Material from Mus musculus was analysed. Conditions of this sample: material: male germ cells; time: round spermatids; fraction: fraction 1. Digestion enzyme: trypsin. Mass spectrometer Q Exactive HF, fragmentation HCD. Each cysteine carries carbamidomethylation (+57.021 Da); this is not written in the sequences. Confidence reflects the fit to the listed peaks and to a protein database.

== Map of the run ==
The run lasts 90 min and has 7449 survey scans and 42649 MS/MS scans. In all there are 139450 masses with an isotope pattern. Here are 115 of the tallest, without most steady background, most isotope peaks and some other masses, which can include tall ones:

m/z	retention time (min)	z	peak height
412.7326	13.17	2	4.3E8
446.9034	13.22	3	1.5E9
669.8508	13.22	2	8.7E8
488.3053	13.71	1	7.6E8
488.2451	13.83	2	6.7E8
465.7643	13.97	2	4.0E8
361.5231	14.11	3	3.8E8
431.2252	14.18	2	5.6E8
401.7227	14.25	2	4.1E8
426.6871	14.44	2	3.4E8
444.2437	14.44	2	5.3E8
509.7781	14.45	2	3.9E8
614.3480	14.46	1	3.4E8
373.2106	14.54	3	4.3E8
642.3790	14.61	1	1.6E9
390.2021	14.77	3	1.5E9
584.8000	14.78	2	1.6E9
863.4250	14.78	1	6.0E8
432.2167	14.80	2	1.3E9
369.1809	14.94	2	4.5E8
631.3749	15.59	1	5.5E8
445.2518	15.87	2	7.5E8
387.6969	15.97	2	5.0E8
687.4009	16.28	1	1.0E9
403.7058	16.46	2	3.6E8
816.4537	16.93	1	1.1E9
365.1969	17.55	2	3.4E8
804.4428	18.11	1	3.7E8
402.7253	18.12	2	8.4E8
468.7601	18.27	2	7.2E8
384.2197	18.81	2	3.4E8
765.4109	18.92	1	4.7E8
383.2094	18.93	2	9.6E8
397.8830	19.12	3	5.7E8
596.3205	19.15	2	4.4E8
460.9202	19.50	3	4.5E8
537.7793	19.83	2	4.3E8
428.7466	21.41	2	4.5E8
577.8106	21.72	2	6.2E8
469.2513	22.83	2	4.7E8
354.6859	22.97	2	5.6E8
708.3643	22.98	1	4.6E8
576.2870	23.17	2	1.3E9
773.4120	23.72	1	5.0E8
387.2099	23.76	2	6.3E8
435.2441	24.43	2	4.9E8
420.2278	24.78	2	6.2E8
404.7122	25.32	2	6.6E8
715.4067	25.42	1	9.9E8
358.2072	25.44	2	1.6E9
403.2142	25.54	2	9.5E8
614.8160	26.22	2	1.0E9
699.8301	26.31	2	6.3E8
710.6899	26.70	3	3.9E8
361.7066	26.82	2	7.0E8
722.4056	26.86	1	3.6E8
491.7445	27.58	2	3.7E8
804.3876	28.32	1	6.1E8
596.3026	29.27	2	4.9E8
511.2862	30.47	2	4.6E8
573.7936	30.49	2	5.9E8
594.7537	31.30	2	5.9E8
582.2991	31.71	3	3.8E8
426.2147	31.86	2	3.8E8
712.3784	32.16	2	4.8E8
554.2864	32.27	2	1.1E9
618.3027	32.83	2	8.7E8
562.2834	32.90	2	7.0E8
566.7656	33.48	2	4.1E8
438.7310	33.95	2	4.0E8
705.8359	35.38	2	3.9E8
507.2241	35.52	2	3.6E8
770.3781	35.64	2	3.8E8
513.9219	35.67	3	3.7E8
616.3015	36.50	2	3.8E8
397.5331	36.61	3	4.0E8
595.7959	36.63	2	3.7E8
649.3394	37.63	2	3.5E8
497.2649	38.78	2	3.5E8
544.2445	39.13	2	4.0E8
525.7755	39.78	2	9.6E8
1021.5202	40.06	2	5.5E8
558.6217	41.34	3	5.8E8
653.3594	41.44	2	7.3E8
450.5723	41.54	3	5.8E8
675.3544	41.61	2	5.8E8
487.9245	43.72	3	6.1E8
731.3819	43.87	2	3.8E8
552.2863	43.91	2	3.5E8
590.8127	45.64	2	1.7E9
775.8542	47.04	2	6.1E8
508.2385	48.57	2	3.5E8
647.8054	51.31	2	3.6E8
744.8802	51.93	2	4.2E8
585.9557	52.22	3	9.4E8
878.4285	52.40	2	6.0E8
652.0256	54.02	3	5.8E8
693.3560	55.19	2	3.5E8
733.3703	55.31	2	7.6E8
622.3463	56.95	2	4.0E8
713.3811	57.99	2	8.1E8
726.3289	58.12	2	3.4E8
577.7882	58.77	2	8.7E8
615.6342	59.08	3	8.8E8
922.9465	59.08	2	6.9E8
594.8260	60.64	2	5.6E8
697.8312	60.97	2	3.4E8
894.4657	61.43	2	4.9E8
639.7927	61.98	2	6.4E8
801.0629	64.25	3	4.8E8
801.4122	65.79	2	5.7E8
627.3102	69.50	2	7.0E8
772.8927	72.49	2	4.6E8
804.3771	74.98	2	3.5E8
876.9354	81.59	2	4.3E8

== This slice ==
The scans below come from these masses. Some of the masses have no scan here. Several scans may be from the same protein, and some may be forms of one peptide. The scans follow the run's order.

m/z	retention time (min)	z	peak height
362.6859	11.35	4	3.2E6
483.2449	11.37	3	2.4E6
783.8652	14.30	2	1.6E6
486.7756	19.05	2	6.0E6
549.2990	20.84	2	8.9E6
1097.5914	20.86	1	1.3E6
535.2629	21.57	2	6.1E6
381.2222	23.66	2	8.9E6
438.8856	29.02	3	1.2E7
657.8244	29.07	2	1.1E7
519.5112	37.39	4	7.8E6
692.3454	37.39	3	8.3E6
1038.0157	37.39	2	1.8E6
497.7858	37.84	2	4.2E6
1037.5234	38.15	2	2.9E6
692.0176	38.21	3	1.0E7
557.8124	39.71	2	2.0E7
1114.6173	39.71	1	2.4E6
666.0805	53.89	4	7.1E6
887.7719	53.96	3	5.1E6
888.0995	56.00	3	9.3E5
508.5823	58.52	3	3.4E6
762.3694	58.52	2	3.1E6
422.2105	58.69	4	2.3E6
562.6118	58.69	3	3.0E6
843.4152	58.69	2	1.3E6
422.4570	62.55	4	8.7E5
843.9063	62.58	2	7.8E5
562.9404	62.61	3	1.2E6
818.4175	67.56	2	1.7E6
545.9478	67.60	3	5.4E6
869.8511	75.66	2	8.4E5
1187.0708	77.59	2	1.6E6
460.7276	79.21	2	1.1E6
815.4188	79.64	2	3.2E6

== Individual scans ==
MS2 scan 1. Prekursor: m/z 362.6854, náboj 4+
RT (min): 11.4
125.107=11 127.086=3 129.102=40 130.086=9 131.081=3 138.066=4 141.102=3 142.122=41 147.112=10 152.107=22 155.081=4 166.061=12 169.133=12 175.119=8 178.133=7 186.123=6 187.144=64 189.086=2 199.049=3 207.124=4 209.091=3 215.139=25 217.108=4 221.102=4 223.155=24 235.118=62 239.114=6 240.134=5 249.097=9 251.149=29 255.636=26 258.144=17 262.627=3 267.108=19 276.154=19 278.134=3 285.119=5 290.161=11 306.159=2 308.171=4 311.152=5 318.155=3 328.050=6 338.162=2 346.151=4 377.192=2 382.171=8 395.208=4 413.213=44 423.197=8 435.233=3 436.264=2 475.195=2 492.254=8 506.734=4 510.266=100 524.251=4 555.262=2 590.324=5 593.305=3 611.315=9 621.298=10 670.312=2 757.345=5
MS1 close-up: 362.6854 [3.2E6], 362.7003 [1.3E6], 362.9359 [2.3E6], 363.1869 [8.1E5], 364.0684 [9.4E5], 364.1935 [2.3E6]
Matched peaks: y1 +K at 147.112, y2 +E at 276.154, y3 +H at 413.213, y5 +EQ at 670.312, y6 +S at 757.345, y9^2+ +PGT at 506.734, y9^3+ at 338.162, b2 +HL at 251.149, b3 +G at 308.171, b4 +K at 436.264, y1-18 at 129.102, y1-17 at 130.086, y2-18 at 258.144, y4-17^2+ at 262.627, b3-18 at 290.161, a2 at 223.155
ID: HLGKPGTSEQHEK (confidence 99%)
From: Predicted gene, 57848 (Tsc22d4, Q3U1U6)

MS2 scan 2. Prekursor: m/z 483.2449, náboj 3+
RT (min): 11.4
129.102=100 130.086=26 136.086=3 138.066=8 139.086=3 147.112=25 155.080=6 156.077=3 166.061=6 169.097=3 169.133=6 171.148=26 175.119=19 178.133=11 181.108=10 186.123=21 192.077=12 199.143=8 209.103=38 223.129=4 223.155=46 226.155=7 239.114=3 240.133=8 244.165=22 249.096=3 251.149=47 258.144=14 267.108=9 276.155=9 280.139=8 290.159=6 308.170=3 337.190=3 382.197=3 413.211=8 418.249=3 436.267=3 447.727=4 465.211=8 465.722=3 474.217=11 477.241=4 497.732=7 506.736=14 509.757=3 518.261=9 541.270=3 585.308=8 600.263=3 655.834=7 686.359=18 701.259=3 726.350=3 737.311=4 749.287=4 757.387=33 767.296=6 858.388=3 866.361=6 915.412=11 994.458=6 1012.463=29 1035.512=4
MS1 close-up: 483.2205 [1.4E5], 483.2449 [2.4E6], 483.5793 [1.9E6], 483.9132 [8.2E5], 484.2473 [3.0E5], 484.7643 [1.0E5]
Same neutral mass as scan 1, at another charge and at about the same time. Shared peaks include scan 1's b2, b3, b4, y1, y2, y3 and y9^2+.
Matched peaks: y1 +K at 147.112, y2 +E at 276.155, y3 +H at 413.211, y4 +Q at 541.270, y7 +TSE at 858.388, y8 +G at 915.412, y9 +P at 1012.463, y9^2+ at 506.736, y12^2+ +LGK at 655.834, b2 +HL at 251.149, b3 +G at 308.170, b4 +K at 436.267, b10 at 1035.512, b10^2+ at 518.261, y1-18 at 129.102, y1-17 at 130.086, y2-18 at 258.144, y9-18 at 994.458, y9-18^2+ at 497.732, b3-18 at 290.159, b4-18 at 418.249, b7-18^2+ at 337.190, a2 at 223.155, prec-18^3+ at 477.241, internal PGTSEQ at 600.263
ID: HLGKPGTSEQHEK (confidence 99%)
From: Predicted gene, 57848 (Tsc22d4, Q3U1U6)

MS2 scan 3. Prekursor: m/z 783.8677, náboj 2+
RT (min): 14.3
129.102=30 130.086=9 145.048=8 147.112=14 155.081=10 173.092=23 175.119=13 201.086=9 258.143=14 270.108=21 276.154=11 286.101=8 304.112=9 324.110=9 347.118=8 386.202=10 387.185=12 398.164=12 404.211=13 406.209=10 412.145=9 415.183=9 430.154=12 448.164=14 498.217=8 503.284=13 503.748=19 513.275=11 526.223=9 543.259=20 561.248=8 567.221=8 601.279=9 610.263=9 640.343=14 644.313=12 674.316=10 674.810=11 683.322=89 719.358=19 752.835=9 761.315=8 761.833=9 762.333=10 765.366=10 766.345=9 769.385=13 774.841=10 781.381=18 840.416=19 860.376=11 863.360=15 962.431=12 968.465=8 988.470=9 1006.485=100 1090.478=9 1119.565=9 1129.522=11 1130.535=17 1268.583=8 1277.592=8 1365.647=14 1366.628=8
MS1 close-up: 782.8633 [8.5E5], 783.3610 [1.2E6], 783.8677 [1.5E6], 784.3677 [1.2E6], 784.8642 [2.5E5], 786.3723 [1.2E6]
Matched peaks: y1 +K at 147.112, y3 +CV at 406.209, y5 +TH at 644.313, y6 +H at 781.381, y8 +PQ at 1006.485, y8^2+ at 503.748, y9 +L at 1119.565, b4 at 347.118, b5 +T at 448.164, b6 +L at 561.248, y1-18 at 129.102, y1-17 at 130.086, y8-18 at 988.470, b5-18 at 430.154, internal SDT-18 at 286.101, internal SDT at 304.112, internal PQHTH at 601.279, internal PQHTHC at 761.315
ID: GSSDTLPQHTHCVK (confidence 99%)
From: Zinc finger protein 597 (Zfp597, E9Q6S0)

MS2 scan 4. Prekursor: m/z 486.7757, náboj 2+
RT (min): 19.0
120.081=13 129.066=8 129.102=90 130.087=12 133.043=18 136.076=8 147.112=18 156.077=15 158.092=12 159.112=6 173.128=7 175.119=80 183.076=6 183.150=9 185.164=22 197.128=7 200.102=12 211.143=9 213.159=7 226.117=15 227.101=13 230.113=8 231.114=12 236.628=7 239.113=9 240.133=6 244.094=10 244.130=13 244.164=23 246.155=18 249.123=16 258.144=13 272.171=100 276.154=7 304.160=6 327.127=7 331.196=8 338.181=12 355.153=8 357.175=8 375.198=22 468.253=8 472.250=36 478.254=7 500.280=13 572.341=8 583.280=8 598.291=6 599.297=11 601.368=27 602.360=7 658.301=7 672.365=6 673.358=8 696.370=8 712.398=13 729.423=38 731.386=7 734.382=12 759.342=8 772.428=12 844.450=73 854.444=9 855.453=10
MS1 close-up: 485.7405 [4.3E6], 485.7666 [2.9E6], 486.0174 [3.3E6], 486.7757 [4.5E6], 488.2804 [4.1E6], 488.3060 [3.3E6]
Matched peaks: y1 +R at 175.119, y2 +E at 304.160, y3 +A at 375.198, y5 +LL at 601.368, y6 +Q at 729.423, y7 +D at 844.450, b2 +KD at 244.130, y1-17 at 158.092, y6-17 at 712.398, b2-18 at 226.117, b2-17 at 227.101, internal DQL at 357.175
ID: KDQLLAER (confidence 99%)
From: Synaptonemal complex central element protein 1-like (Syce1l, Q5D525)

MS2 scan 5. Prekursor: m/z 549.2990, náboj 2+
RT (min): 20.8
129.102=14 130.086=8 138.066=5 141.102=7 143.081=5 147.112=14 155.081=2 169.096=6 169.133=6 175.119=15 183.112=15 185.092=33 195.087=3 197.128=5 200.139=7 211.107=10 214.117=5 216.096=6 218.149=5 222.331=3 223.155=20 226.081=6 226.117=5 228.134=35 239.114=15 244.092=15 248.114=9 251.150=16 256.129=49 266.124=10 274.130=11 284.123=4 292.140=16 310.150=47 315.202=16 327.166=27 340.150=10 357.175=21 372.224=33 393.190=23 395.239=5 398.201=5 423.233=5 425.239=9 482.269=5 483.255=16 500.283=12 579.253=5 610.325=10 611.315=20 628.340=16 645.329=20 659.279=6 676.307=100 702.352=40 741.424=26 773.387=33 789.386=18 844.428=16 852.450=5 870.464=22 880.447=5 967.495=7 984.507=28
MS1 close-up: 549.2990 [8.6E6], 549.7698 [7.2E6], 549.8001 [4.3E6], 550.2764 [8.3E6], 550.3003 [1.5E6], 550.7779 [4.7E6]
Matched peaks: y1 +K at 147.112, y2 +A at 218.149, y3 +P at 315.202, y4 +G at 372.224, y5 +Q at 500.283, y6 +Q at 628.340, y7 +L at 741.424, y8 +E at 870.464, y9 +N at 984.507, b2 +IN at 228.134, b3 +E at 357.175, b8 at 880.447, y1-18 at 129.102, y1-17 at 130.086, y5-17 at 483.255, y6-17 at 611.315, y8-18 at 852.450, b2-17 at 211.107, b3-17 at 340.150, a2 at 200.139, internal GPA at 226.117
ID: INELQQGPAK (confidence 99%)
From: Synaptonemal complex central element protein 1-like (Syce1l, Q5D525)

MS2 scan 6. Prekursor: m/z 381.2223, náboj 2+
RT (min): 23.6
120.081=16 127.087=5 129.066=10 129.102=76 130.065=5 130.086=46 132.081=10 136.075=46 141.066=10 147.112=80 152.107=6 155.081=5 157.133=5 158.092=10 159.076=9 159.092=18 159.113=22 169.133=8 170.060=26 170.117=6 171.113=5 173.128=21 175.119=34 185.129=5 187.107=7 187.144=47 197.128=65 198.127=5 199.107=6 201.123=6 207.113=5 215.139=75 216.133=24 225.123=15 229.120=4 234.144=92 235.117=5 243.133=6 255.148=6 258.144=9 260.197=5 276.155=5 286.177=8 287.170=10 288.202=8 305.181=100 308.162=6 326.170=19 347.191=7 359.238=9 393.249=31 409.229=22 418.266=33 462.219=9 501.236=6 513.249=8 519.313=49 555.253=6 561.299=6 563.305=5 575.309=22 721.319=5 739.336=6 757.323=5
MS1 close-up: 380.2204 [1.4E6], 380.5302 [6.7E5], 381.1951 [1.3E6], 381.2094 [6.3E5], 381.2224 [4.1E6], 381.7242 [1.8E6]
Matched peaks: y1 +K at 147.112, y2 +S at 234.144, y3 +A at 305.181, y4 +L at 418.266, y5 +T at 519.313, b2 +EL at 243.133, y1-18 at 129.102, y1-17 at 130.086, y2-18 at 216.133, y3-18 at 287.170, y4-17^2+ at 201.123, b2-18 at 225.123, b3-18 at 326.170, a2 at 215.139, internal AS-18 at 141.066, internal LA-28 at 157.133, internal AS at 159.076, internal LA at 185.129, internal TLA at 286.177
ID: ELTLASK (confidence 50%); or EITIASK (confidence 50%)
Mass alone cannot separate the I and L versions.
From: Pre-mRNA cleavage complex 2 protein Pcf11 (Pcf11, G3X9Z4) (or a close relative)

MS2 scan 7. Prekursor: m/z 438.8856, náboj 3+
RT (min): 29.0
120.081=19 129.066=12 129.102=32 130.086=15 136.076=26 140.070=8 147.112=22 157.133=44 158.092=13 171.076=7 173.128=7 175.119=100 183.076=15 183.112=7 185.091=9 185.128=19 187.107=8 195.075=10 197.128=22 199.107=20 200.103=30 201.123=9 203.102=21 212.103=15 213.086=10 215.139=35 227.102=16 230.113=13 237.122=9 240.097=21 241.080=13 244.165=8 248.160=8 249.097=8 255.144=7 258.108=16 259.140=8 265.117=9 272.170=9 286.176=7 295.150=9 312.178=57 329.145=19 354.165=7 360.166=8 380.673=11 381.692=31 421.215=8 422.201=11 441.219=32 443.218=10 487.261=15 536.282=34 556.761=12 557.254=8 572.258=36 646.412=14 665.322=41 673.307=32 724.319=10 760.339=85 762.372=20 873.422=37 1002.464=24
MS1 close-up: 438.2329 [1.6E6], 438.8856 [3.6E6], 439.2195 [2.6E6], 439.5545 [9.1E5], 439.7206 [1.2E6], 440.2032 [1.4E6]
Matched peaks: y1 +R at 175.119, y2 +H at 312.178, y3 +E at 441.219, y4 +M at 572.258, y5 +T at 673.307, y6 +S at 760.339, y6^2+ at 380.673, y7 +I at 873.422, y8 +E at 1002.464, b2 +LA at 185.128, y1-17 at 158.092, y2-17 at 295.150, y9-18^2+ at 556.761, y9-17^2+ at 557.254, a2 at 157.133, internal IS-28 at 173.128, internal IS-18 at 183.112, internal AQ at 200.103, internal IS at 201.123, internal QE-28 at 230.113, internal QE-18 at 240.097, internal QE at 258.108, internal AQE at 329.145
ID: LAQEISTMEHR (confidence 99%)
From: Synaptonemal complex central element protein 1-like (Syce1l, Q5D525)

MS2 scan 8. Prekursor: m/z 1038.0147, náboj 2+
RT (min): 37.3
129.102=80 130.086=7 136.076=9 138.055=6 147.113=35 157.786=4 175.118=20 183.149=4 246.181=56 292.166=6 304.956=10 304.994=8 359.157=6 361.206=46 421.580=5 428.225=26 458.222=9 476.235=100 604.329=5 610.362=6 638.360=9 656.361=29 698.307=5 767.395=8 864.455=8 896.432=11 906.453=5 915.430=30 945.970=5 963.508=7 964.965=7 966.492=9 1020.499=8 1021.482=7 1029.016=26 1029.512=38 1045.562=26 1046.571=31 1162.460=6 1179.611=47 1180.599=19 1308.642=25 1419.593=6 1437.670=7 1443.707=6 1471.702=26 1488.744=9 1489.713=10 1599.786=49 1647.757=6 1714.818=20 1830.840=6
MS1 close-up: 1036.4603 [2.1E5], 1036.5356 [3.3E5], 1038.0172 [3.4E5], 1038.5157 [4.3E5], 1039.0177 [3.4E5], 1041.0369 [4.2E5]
Matched peaks: y1 +K at 147.113, y2 +V at 246.181, y3 +D at 361.206, y4 +N(deam) at 476.235, y5 +K at 604.329, y6 +Y at 767.395, y7 +E at 896.432, y12 at 1437.670, y16^2+ at 945.970, b4 at 428.225, b6 +PL at 638.360, b8 +PE at 864.455, b12 at 1308.642, b13 +Y at 1471.702, b14 +K at 1599.786, b15 +N(deam) at 1714.818, b16^2+ +D at 915.430, b17^2+ +V at 964.965, y1-18 at 129.102, y1-17 at 130.086, y4-18 at 458.222, b10-18 at 1046.571, a6 at 610.362, a13 at 1443.707, prec-18^2+ at 1029.016, prec-17^2+ at 1029.512, internal YK at 292.166, internal KN(deam)D at 359.157, Imm-Y at 136.076
ID: SPSRPLPEVTDEYKN(deam)DVK (confidence 99%)
From: Lupus La protein homolog (Ssb, P32067)

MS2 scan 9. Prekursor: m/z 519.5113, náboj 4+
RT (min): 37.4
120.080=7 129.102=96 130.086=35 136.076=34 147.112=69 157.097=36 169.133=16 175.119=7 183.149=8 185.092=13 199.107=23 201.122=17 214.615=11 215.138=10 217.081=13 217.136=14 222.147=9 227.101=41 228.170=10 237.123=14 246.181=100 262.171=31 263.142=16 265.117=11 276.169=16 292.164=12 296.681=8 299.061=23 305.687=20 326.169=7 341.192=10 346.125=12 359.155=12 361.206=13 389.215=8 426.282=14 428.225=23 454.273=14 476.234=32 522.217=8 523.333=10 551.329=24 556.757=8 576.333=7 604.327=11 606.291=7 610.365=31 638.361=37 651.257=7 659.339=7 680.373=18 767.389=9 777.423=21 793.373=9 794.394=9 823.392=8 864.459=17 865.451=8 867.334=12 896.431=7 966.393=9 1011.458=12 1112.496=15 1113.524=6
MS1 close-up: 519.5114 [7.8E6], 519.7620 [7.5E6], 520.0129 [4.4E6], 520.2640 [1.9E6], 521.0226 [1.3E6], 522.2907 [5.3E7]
The same neutral mass as scan 8, in a different charge state and at about the same time. The peaks in common include scan 8's b8, y1, y2, y3, y4, y5, y6 and y7.
Matched peaks: y1 +K at 147.112, y2 +V at 246.181, y3 +D at 361.206, y4 +N(deam) at 476.234, y5 +K at 604.327, y6 +Y at 767.389, y7 +E at 896.431, y8 +D at 1011.458, y9 +T at 1112.496, y9^2+ at 556.757, y10^2+ +V at 606.291, b2 +SP at 185.092, b4 +SR at 428.225, b4^2+ at 214.615, b5^2+ +P at 263.142, b6 +L at 638.361, b8 +PE at 864.459, y1-18 at 129.102, y1-17 at 130.086, y2-18 at 228.170, a2 at 157.097, a6 at 610.365, internal PE-28 at 199.107, internal VT at 201.122, internal TD at 217.081, internal PE at 227.101, internal YK at 292.164, internal PEV at 326.169, internal PSR at 341.192, internal TDE at 346.125, internal KN(deam)D at 359.155, internal SRPL at 454.273, internal YKN(deam)D at 522.217, internal PSRPL at 551.329, Imm-Y at 136.076
ID: SPSRPLPEVTDEYKN(deam)DVK (confidence 99%)
From: Lupus La protein homolog (Ssb, P32067)

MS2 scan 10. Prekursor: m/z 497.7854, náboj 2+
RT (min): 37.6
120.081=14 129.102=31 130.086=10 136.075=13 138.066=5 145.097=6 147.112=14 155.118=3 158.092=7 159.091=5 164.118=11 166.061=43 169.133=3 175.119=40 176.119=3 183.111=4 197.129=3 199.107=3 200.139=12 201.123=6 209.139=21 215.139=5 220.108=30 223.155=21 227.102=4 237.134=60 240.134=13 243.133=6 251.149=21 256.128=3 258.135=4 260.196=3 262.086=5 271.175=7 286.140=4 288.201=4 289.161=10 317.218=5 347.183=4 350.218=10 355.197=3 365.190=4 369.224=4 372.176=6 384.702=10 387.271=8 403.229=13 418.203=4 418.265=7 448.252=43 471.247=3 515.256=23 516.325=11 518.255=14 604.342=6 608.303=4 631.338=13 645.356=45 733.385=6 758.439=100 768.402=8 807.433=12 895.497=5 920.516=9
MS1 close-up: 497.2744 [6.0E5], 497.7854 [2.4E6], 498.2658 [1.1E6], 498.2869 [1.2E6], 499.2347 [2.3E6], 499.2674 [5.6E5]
Matched peaks: y1 +R at 175.119, y2 +L at 288.201, y3 +V at 387.271, y5 +EE at 645.356, y6 +L at 758.439, y7 +H at 895.497, y7^2+ at 448.252, b2 +VH at 237.134, b3 +L at 350.218, b4^2+ +E at 240.134, b5 +E at 608.303, y1-17 at 158.092, y2-17 at 271.175, a2 at 209.139, internal LE-28 at 215.139, internal HL-28 at 223.155, internal LE at 243.133, internal HL at 251.149, internal LEE at 372.176, internal LEEV at 471.247
ID: VHLEEVLR (confidence 99%)
From: Synaptonemal complex central element protein 1-like (Syce1l, Q5D525)

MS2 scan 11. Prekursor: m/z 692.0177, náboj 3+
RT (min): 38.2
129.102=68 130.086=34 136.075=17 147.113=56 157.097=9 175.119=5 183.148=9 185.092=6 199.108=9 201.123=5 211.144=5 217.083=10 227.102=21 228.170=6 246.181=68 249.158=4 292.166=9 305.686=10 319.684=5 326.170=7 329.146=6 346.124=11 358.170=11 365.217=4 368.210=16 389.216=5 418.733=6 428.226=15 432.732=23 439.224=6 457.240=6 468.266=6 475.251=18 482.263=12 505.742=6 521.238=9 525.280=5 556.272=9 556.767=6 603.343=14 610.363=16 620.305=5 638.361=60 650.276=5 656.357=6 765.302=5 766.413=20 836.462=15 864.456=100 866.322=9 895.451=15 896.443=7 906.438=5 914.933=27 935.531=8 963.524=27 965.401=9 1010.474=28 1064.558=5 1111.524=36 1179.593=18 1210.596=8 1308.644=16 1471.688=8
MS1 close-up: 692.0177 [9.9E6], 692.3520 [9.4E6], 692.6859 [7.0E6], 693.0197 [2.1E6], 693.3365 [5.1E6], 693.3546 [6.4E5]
Compared with scan 8, this peptide measures about 0.98 Da lighter. Shared peaks include scan 8's b4, b6, b8, b12, b13, y1 and y2. Moved by the same mass, divided by the ion's charge: scan 8's b16^2+ to 914.933, y4 to 475.251, y5 to 603.343, y6 to 766.413, y7 to 895.451.
Matched peaks: y1 +K at 147.113, y2 +V at 246.181, y4 +ND at 475.251, y5 +K at 603.343, y6 +Y at 766.413, y7 +E at 895.451, y8 +D at 1010.474, y8^2+ at 505.742, y9 +T at 1111.524, y9^2+ at 556.272, y10 +V at 1210.596, b2 +SP at 185.092, b4 +SR at 428.226, b5 +P at 525.280, b6 +L at 638.361, b6^2+ at 319.684, b7^2+ +P at 368.210, b8 +E at 864.456, b8^2+ at 432.732, b9 +V at 963.524, b9^2+ at 482.263, b10 +T at 1064.558, b11 +D at 1179.593, b12 +E at 1308.644, b13 +Y at 1471.688, b16^2+ +KND at 914.933, y1-18 at 129.102, y1-17 at 130.086, y2-18 at 228.170, y4-18 at 457.240, y7-18^2+ at 439.224, a2 at 157.097, a6 at 610.363, a8 at 836.462, a9 at 935.531, internal PL-28 at 183.148, internal PE-28 at 199.108, internal VT at 201.123, internal PL at 211.144, internal TD at 217.083, internal PE at 227.102, internal YK at 292.166, internal PEV at 326.170, internal NDV at 329.146, internal TDE at 346.124, internal KND at 358.170, internal YKND at 521.238, Imm-Y at 136.075
ID: SPSRPLPEVTDEYKNDVK (confidence 99%)
From: Lupus La protein homolog (Ssb, P32067)

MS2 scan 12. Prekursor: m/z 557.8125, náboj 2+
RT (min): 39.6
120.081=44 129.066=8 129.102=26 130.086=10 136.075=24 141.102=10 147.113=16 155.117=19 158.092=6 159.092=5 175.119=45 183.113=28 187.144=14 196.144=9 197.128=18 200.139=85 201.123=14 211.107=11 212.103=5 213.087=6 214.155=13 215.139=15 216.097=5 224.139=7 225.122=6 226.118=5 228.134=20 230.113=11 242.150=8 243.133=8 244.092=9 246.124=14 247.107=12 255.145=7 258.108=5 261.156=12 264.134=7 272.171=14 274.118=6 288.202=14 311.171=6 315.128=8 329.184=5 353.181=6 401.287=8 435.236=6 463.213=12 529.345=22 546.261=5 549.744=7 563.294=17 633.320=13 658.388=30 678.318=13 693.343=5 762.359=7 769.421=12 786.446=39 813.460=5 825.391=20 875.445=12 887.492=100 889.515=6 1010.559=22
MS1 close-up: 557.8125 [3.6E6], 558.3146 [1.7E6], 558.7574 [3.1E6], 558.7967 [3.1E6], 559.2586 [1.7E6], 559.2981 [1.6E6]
Matched peaks: y1 +R at 175.119, y2 +I at 288.202, y3 +L at 401.287, y4 +Q at 529.345, y5 +E at 658.388, y6 +Q at 786.446, y7 +T at 887.492, b2 +NL at 228.134, b3 +T at 329.184, y1-17 at 158.092, y6-17 at 769.421, b2-17 at 211.107, b3-18 at 311.171, a2 at 200.139, internal LT-28 at 187.144, internal LT-18 at 197.128, internal TQ-18 at 212.103, internal LT at 215.139, internal TQ at 230.113, internal QE at 258.108
ID: NLTQEQLIR (confidence 99%)
From: Pre-mRNA cleavage complex 2 protein Pcf11 (Pcf11, G3X9Z4)
Likely also present: QLLEGISDNK (2+), giving y1 at 147.113, b2 at 242.150, y2 at 261.156, y4 at 463.213, y6 at 633.320, y7 at 762.359, y8 at 875.445

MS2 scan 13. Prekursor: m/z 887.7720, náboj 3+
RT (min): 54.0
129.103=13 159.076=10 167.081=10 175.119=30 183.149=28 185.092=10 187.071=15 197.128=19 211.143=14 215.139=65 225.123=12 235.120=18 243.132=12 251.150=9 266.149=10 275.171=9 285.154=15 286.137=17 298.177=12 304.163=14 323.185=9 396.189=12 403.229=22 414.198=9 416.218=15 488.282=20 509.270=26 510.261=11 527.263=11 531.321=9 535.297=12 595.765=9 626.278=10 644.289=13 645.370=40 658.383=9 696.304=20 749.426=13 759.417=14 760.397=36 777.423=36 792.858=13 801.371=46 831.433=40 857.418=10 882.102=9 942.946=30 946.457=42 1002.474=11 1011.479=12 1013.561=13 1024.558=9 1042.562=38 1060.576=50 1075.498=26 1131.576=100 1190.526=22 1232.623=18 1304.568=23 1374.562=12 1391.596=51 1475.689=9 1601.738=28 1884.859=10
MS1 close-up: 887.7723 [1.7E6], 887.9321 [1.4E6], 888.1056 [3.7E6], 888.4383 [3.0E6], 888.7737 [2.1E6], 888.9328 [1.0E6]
Matched peaks: y1 +R at 175.119, y2 +E at 304.163, y3 +V at 403.229, y4 +K at 531.321, y5 +N at 645.370, y5^2+ at 323.185, y6 +D at 760.397, y7 +A at 831.433, y7^2+ at 416.218, y8 +D at 946.457, y9 +E at 1075.498, y10 +D at 1190.526, y10^2+ at 595.765, y11 +N at 1304.568, y12 +S at 1391.596, y12^2+ at 696.304, y14 +PI at 1601.738, y14^2+ at 801.371, y17^2+ +PSV at 942.946, y18^2+ +H at 1011.479, b2 +EI at 243.132, b4 +GN at 414.198, b7 +LLH at 777.423, b10 +PSV at 1060.576, y12-17 at 1374.562, y14-17^2+ at 792.858, y18-18^2+ at 1002.474, b2-18 at 225.123, b4-18 at 396.189, b5-18 at 509.270, b7-18 at 759.417, b10-18 at 1042.562, a2 at 215.139, a7 at 749.426, prec-17^3+ at 882.102, internal DA-28 at 159.076, internal PS-18 at 167.081, internal PI-28 at 183.149, internal PS at 185.092, internal DA at 187.071, internal VP at 197.128, internal PI at 211.143, internal HP at 235.120, internal LH at 251.150, internal IGN at 285.154, internal PIS at 298.177
ID: EIGNLLHPSVPISNDEDADNKVER (confidence 99%)
From: Serine--tRNA ligase, cytoplasmic (Sars1, P26638)

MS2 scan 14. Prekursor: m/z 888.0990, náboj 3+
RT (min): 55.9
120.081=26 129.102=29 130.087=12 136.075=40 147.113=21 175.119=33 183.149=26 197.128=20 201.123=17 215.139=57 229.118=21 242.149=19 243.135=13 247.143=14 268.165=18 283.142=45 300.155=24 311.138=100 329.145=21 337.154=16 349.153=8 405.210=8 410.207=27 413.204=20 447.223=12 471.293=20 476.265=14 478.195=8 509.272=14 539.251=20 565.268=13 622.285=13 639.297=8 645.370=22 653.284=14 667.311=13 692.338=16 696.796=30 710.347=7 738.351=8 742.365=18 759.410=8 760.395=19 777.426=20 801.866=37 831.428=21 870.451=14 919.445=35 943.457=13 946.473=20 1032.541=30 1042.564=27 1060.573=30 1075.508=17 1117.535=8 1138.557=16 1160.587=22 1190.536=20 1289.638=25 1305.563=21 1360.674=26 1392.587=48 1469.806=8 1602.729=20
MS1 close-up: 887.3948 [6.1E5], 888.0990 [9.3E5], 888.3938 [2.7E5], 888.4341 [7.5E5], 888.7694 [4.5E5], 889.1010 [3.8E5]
Compared with scan 13, this peptide measures about 0.98 Da heavier. Recurring here: that scan's b10, y1, y5, y6, y7, y8, y9 and y10. Shifted by that mass, divided by the ion's charge: scan 13's y11 to 1305.563, y12 to 1392.587, y12^2+ to 696.796, y14 to 1602.729, y14^2+ to 801.866.
Matched peaks: y1 +R at 175.119, y5 at 645.370, y6 +D at 760.395, y7 +A at 831.428, y8 +D at 946.473, y9 +E at 1075.508, y10 +D at 1190.536, y11 +N(deam) at 1305.563, y11^2+ at 653.284, y12 +S at 1392.587, y12^2+ at 696.796, y14 +PI at 1602.729, y14^2+ at 801.866, y17^2+ +PSV at 943.457, b2 +EI at 243.135, b3 +G at 300.155, b7 at 777.426, b10 +PSV at 1060.573, b5-18 at 509.272, b7-18 at 759.410, b10-18 at 1042.564, a2 at 215.139, internal PISN(deam) at 413.204
ID: EIGNLLHPSVPISN(deam)DEDADNKVER (confidence 99%)
From: Serine--tRNA ligase, cytoplasmic (Sars1, P26638)

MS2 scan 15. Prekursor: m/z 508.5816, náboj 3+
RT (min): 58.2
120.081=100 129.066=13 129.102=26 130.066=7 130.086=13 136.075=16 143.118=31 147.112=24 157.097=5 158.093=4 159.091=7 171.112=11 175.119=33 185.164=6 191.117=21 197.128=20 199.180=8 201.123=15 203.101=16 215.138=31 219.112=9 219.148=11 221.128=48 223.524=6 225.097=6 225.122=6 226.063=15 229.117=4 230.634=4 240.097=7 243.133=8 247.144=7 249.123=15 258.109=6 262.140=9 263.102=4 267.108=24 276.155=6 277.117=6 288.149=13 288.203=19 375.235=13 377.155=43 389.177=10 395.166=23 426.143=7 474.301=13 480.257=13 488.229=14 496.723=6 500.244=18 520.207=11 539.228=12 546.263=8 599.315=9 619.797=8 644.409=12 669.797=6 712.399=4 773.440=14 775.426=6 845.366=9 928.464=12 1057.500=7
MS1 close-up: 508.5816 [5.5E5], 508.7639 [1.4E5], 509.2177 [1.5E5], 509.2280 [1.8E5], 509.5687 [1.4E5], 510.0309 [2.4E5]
Matched peaks: y1 +K at 147.112, y2 +E at 276.155, y4 +SH at 500.244, y5 +V at 599.315, y6 +L at 712.399, y8 +SE at 928.464, y9 +E at 1057.500, b2 +TF at 249.123, y1-18 at 129.102, y1-17 at 130.086, y2-17^2+ at 130.066, a2 at 221.128, Imm-F at 120.081
ID: TFAFESELVSHEK (confidence 99%)
From: Zinc finger protein 597 (Zfp597, E9Q6S0)

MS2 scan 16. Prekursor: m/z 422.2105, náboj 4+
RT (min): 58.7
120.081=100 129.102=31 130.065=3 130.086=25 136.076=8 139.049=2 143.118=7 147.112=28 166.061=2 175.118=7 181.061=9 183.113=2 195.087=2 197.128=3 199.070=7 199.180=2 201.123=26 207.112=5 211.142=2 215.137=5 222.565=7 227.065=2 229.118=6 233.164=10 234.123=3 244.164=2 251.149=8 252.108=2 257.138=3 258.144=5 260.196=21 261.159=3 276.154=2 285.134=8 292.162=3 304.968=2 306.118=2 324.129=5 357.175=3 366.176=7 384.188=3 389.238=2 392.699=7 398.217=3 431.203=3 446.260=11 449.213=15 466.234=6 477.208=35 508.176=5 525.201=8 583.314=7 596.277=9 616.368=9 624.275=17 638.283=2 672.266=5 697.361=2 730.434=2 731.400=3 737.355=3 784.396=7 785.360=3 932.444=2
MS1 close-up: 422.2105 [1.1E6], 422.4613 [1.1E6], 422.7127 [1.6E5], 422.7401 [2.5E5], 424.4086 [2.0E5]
Matched peaks: y1 +K at 147.112, y2 +I at 260.196, y3 +E at 389.238, y4 +G at 446.260, y5 +H at 583.314, y5^2+ at 292.162, y6 +N at 697.361, y7 +S at 784.396, y7^2+ at 392.699, y8^2+ +F at 466.234, y1-18 at 129.102, y1-17 at 130.086, y7-17^2+ at 384.188, b2-18 at 227.065, b4-18 at 477.208, b5-18 at 624.275, b6-18 at 737.355, internal HG at 195.087, internal DL-28 at 201.123, internal DL at 229.118, internal FL-28 at 233.164, internal LH at 251.149, internal NH at 252.108, internal HF-28 at 257.138, internal FL at 261.159, internal HF at 285.134, internal HGE-18 at 306.118, internal HGE at 324.129, internal DLH at 366.176, internal LHF at 398.217, Imm-F at 120.081
ID: EDLHFLFSNHGEIK (confidence 99%)
From: Lupus La protein homolog (Ssb, P32067)

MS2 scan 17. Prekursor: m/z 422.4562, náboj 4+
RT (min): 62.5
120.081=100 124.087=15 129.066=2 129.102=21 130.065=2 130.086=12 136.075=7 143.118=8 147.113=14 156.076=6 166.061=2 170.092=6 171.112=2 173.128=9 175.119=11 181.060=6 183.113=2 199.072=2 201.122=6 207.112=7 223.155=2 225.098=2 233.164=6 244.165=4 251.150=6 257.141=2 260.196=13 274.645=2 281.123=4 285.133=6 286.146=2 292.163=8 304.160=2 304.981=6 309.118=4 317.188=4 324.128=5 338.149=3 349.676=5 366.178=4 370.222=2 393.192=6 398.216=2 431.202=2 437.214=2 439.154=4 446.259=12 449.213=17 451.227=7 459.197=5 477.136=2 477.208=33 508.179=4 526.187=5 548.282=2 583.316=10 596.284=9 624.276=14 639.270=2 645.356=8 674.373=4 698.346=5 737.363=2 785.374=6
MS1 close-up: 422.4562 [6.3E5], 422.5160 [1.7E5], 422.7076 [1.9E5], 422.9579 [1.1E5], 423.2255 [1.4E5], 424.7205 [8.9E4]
Relative to scan 16, the neutral mass is about 0.98 Da heavier. Recurring here: scan 16's y1, y2, y4, y5 and y5^2+. Moved by the same mass, divided by the ion's charge: scan 16's y6 to 698.346, y7 to 785.374, y7^2+ to 393.192.
Matched peaks: y1 +K at 147.113, y2 +I at 260.196, y4 +GE at 446.259, y5 +H at 583.316, y5^2+ at 292.163, y6 +N(deam) at 698.346, y6^2+ at 349.676, y7 +S at 785.374, y7^2+ at 393.192, y1-18 at 129.102, y1-17 at 130.086, b4-18 at 477.208, b5-18 at 624.276, b6-18 at 737.363, internal LH-28 at 223.155, internal LH at 251.150, internal HF-28 at 257.141, internal HF at 285.133, internal HGE at 324.128, internal DLH at 366.178, internal LHF at 398.216, internal HGEI at 437.214, internal N(deam)HGE at 439.154, Imm-F at 120.081
ID: EDLHFLFSN(deam)HGEIK (confidence 90%)
From: Lupus La protein homolog (Ssb, P32067)

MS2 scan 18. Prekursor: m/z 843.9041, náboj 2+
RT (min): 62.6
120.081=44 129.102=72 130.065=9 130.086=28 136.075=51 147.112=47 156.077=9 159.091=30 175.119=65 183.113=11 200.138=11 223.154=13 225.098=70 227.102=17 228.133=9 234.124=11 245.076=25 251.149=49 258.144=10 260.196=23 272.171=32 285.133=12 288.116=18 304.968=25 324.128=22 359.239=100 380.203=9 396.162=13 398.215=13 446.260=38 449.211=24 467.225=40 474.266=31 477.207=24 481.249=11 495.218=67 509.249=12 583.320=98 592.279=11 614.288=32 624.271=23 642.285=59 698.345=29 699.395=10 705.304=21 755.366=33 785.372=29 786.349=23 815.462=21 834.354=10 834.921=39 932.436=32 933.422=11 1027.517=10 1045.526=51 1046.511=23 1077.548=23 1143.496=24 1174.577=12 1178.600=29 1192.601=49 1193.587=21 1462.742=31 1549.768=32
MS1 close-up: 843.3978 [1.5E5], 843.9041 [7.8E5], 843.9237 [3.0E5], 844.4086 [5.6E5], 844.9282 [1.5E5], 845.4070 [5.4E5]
The same neutral mass as scan 17, at another charge and at about the same time. Shared peaks include that scan's y1, y2, y4, y5, y6 and y7.
Matched peaks: y1 +K at 147.112, y2 +I at 260.196, y4 +GE at 446.260, y5 +H at 583.320, y6 +N(deam) at 698.345, y7 +S at 785.372, y8 +F at 932.436, y9 +L at 1045.526, y10 +F at 1192.601, b2 +ED at 245.076, b4 +LH at 495.218, b5 +F at 642.285, b6 +L at 755.366, y1-18 at 129.102, y1-17 at 130.086, y9-18 at 1027.517, y10-18 at 1174.577, b4-18 at 477.207, b5-18 at 624.271, b12-18^2+ at 705.304, a4 at 467.225, a5 at 614.288, internal HGE at 324.128, internal LHF at 398.215, Imm-F at 120.081
ID: EDLHFLFSN(deam)HGEIK (confidence 99%)
From: Lupus La protein homolog (Ssb, P32067)

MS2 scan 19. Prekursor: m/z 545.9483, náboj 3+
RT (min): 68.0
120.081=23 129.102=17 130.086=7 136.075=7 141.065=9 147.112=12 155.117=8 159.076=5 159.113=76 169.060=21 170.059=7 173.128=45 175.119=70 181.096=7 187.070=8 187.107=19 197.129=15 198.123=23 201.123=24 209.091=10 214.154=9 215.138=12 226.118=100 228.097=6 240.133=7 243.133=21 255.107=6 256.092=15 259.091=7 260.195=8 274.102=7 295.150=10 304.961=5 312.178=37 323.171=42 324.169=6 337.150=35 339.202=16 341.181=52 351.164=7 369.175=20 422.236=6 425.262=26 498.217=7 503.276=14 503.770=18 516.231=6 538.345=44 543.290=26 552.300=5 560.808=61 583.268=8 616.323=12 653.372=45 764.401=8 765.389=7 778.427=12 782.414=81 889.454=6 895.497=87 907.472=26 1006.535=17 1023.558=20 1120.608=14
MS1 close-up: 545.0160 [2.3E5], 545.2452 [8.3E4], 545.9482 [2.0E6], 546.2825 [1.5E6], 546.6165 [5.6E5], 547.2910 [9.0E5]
Matched peaks: y1 +R at 175.119, y2 +H at 312.178, y3 +I at 425.262, y4 +L at 538.345, y5 +D at 653.372, y6 +E at 782.414, y7 +I at 895.497, y8 +Q at 1023.558, y9 +P at 1120.608, y9^2+ at 560.808, b2 +EG at 187.070, b3 +S at 274.102, b5 +LE at 516.231, y2-17 at 295.150, y6-18 at 764.401, y6-17 at 765.389, y8-17 at 1006.535, y8-18^2+ at 503.276, y8-17^2+ at 503.770, y9-17^2+ at 552.300, y10-18^2+ at 616.323, b2-18 at 169.060, b3-18 at 256.092, b4-18 at 369.175, b5-18 at 498.217, a2 at 159.076, internal SL-28 at 173.128, internal PQ-28 at 198.123, internal SL at 201.123, internal LE-28 at 215.138, internal PQ at 226.118, internal LE at 243.133, internal PQI at 339.202, internal PQIED at 583.268
ID: EGSLEPQIEDLIHR (confidence 99%)
From: Synaptonemal complex central element protein 1-like (Syce1l, Q5D525)

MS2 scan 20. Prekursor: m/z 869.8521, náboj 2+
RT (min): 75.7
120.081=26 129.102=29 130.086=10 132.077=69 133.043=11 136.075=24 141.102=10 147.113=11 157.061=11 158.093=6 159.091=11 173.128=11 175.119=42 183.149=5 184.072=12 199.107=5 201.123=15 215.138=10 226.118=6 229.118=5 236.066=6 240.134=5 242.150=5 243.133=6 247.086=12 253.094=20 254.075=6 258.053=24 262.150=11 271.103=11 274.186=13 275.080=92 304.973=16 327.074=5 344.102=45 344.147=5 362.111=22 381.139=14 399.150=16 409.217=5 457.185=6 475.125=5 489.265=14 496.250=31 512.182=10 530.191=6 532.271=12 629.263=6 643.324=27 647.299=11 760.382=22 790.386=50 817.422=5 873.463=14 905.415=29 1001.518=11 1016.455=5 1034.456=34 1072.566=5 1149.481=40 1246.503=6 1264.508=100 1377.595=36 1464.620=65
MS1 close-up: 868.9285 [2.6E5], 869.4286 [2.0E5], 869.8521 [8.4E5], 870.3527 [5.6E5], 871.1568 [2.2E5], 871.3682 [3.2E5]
Matched peaks: y1 +R at 175.119, y2 +S at 262.150, y3 +F at 409.217, y4 +S at 496.250, y5 +F at 643.324, y6 +F at 790.386, y7 +D at 905.415, y8 +E at 1034.456, y9 +D at 1149.481, y10 +D at 1264.508, y11 +I at 1377.595, y12 +S at 1464.620, b2 +NC at 275.080, b3 +S at 362.111, y1-17 at 158.093, y8-18 at 1016.455, y10-18 at 1246.503, b2-17 at 258.053, b3-18 at 344.102, b4-18 at 457.185, a2 at 247.086, internal SI-28 at 173.128, internal SI at 201.123, internal ID at 229.118, internal IDD at 344.147, Imm-F at 120.081, Imm-C(cam) at 133.043
ID: NCSIDDEDFFSFSR (confidence 99%)
From: Zinc finger protein 597 (Zfp597, E9Q6S0)

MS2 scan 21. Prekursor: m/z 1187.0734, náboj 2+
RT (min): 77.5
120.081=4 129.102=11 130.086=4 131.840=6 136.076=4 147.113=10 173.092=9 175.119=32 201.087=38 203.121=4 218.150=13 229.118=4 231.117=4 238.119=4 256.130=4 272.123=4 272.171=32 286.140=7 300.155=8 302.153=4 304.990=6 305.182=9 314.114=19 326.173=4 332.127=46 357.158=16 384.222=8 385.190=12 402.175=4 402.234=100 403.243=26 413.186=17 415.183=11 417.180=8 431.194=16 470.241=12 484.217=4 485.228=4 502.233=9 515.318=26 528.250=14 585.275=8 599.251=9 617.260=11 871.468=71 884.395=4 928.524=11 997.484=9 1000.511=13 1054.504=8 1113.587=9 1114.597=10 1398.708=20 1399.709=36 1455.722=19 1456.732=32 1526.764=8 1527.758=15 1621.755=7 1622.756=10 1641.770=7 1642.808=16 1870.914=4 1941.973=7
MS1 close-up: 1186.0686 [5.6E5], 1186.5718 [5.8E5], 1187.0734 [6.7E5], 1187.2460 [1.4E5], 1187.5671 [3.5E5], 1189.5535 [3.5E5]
Matched peaks: y1 +K at 147.113, y2 +A at 218.150, y3 +S at 305.182, y4 +P at 402.234, y5 +L at 515.318, y8 +PCV at 871.468, y9 +E at 1000.511, y10 +L at 1113.587, y13 +PGM at 1398.708, y14 +G at 1455.722, y15 +A at 1526.764, b2 +EA at 201.087, b3 +M at 332.127, b4 +V at 431.194, b5 +A at 502.233, b6 +D at 617.260, y1-18 at 129.102, y1-17 at 130.086, y4-18 at 384.222, b3-18 at 314.114, b4-18 at 413.186, b5-18 at 484.217, b6-18 at 599.251, a2 at 173.092, internal MV-28 at 203.121, internal DL at 229.118, internal MV at 231.117, internal PSA-18 at 238.119, internal PSA at 256.130, internal VAD at 286.140, internal ADL at 300.155, internal AMV at 302.153, internal PCV at 357.158, internal ADLD at 415.183, internal MVAD at 417.180, internal PCVL at 470.241, internal PGMLE at 528.250, y10 iso1 at 1114.597, y13 iso1 at 1399.709, y14 iso1 at 1456.732, y15 iso1 at 1527.758
ID: EAMVADLDAGPGMLEPCVLPSAK picked at isotope +2 (confidence 99%)
From: Predicted gene, 57848 (Tsc22d4, Q3U1U6)

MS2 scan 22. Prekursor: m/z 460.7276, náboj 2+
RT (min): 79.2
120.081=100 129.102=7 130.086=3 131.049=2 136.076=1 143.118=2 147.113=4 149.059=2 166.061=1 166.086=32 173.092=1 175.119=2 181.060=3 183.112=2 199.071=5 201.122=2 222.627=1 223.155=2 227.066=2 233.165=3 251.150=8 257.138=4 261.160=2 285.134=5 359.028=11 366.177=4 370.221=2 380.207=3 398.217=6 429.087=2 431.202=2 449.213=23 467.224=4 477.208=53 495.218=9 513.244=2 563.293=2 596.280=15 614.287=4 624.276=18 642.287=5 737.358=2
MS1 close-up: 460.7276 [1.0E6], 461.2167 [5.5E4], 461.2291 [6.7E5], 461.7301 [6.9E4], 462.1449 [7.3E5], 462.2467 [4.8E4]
Compared with scan 18, this peptide measures about 766.35 Da lighter. Recurring here: that scan's b4 and b5. Shifted by that mass: scan 18's y8 to 166.086 (y1 here).
Matched peaks: y1 +F at 166.086, y4 +HFL at 563.293, b4 at 495.218, b5 +F at 642.287, y2-18 at 261.160, b2-18 at 227.066, b4-18 at 477.208, b5-18 at 624.276, b6-18 at 737.358, a4 at 467.224, internal LH-28 at 223.155, internal LH at 251.150, internal HF-28 at 257.138, internal HF at 285.134, internal DLH at 366.177, internal LHF at 398.217, internal DLHF at 513.244, Imm-F at 120.081
ID: EDLHFLF (confidence 95%)
From: Lupus La protein homolog (Ssb, P32067)

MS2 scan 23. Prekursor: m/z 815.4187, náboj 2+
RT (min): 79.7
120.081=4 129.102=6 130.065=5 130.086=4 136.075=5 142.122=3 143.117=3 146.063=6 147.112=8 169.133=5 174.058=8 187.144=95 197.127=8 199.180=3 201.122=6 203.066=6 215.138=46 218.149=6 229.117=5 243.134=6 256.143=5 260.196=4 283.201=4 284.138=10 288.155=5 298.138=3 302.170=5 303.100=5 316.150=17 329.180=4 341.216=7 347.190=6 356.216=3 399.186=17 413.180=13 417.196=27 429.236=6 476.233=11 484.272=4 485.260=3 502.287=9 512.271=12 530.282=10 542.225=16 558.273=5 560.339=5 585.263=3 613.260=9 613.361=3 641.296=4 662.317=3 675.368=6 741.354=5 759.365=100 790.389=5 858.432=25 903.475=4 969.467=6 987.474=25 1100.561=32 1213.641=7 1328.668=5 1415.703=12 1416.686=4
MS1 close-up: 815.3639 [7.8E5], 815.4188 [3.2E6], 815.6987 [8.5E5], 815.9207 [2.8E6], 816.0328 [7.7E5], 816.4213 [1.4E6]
Matched peaks: y1 +K at 147.112, y2 +A at 218.149, y3 +E at 347.190, y4 +E at 476.233, y5 +W at 662.317, y6 +P at 759.365, y7 +V at 858.432, y8 +E at 987.474, y9 +I at 1100.561, y10 +I at 1213.641, y11 +D at 1328.668, y12 +S at 1415.703, b2 +TL at 215.138, b3 +S at 302.170, b4 +D at 417.196, b5 +I at 530.282, y1-18 at 129.102, y1-17 at 130.086, y2-17 at 201.122, y3-18 at 329.180, y6-18 at 741.354, y8-18 at 969.467, b2-18 at 197.127, b4-18 at 399.186, b5-18 at 512.271, a2 at 187.144, a5 at 502.287, internal SD at 203.066, internal DI at 229.117, internal IE at 243.134, internal PW-28 at 256.143, internal PW at 284.138, internal LSD-18 at 298.138, internal LSD at 316.150, internal IIE at 356.216, internal PWE at 413.180, internal LSDI at 429.236, internal PWEE at 542.225, internal PWEEA at 613.260
ID: TLSDIIEVPWEEAK (confidence 99%)
From: Zinc finger protein 597 (Zfp597, E9Q6S0)

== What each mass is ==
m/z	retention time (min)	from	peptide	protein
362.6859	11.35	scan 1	HLGKPGTSEQHEK	Tsc22d4
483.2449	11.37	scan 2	HLGKPGTSEQHEK	Tsc22d4
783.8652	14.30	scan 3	GSSDTLPQHTHCVK	Zfp597
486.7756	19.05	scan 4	KDQLLAER	Syce1l
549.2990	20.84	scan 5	INELQQGPAK	Syce1l
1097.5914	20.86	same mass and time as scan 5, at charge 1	INELQQGPAK	Syce1l
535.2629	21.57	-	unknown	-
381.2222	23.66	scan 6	ELTLASK (I or L uncertain)	Pcf11 (or a close relative)
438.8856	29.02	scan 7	LAQEISTMEHR	Syce1l
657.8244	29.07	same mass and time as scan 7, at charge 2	LAQEISTMEHR	Syce1l
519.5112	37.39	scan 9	SPSRPLPEVTDEYKN(deam)DVK	Ssb
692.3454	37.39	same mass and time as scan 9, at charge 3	SPSRPLPEVTDEYKN(deam)DVK	Ssb
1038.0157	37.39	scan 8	SPSRPLPEVTDEYKN(deam)DVK	Ssb
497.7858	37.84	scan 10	VHLEEVLR	Syce1l
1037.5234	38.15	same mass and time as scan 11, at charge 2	SPSRPLPEVTDEYKNDVK	Ssb
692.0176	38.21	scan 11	SPSRPLPEVTDEYKNDVK	Ssb
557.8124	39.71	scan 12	NLTQEQLIR	Pcf11
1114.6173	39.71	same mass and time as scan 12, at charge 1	NLTQEQLIR	Pcf11
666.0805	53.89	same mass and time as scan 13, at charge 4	EIGNLLHPSVPISNDEDADNKVER	Sars1
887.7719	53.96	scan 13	EIGNLLHPSVPISNDEDADNKVER	Sars1
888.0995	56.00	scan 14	EIGNLLHPSVPISN(deam)DEDADNKVER	Sars1
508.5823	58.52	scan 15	TFAFESELVSHEK	Zfp597
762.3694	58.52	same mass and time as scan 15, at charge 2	TFAFESELVSHEK	Zfp597
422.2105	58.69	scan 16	EDLHFLFSNHGEIK	Ssb
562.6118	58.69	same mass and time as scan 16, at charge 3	EDLHFLFSNHGEIK	Ssb
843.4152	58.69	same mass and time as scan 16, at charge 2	EDLHFLFSNHGEIK	Ssb
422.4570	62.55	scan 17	EDLHFLFSN(deam)HGEIK	Ssb
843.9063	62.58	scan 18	EDLHFLFSN(deam)HGEIK	Ssb
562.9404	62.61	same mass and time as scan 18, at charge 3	EDLHFLFSN(deam)HGEIK	Ssb
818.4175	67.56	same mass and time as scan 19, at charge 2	EGSLEPQIEDLIHR	Syce1l
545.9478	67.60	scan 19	EGSLEPQIEDLIHR	Syce1l
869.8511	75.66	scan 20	NCSIDDEDFFSFSR	Zfp597
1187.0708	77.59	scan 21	EAMVADLDAGPGMLEPCVLPSAK picked at isotope +2	Tsc22d4
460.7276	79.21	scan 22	EDLHFLF	Ssb
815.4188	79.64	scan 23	TLSDIIEVPWEEAK	Zfp597

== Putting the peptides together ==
- Scans 1, 2 and 21: 2 peptides of Predicted gene, 57848 (Tsc22d4, Q3U1U6). These scans cover residues 324-336 and 360-382 of its 509 residues.
- Scans 3, 15, 20 and 23: 4 peptides of Zinc finger protein 597 (Zfp597, E9Q6S0). These scans cover residues 139-152, 285-298, 319-332 and 372-384 of its 419 residues.
- Scans 4, 5, 7, 10 and 19: 5 peptides of Synaptonemal complex central element protein 1-like (Syce1l, Q5D525). These scans cover residues 44-67, 96-103 and 155-173 of its 247 residues.
- Scans 6 and 12: 2 peptides of Pre-mRNA cleavage complex 2 protein Pcf11 (Pcf11, G3X9Z4). These scans cover residues 197-205 and 655-661 of its 1553 residues. 1 of the peptides could also come from a close relative.
- Scans 8, 9, 11, 16, 17, 18 and 22: 3 peptides of Lupus La protein homolog (Ssb, P32067). These scans cover residues 92-109 and 246-259 of its 415 residues.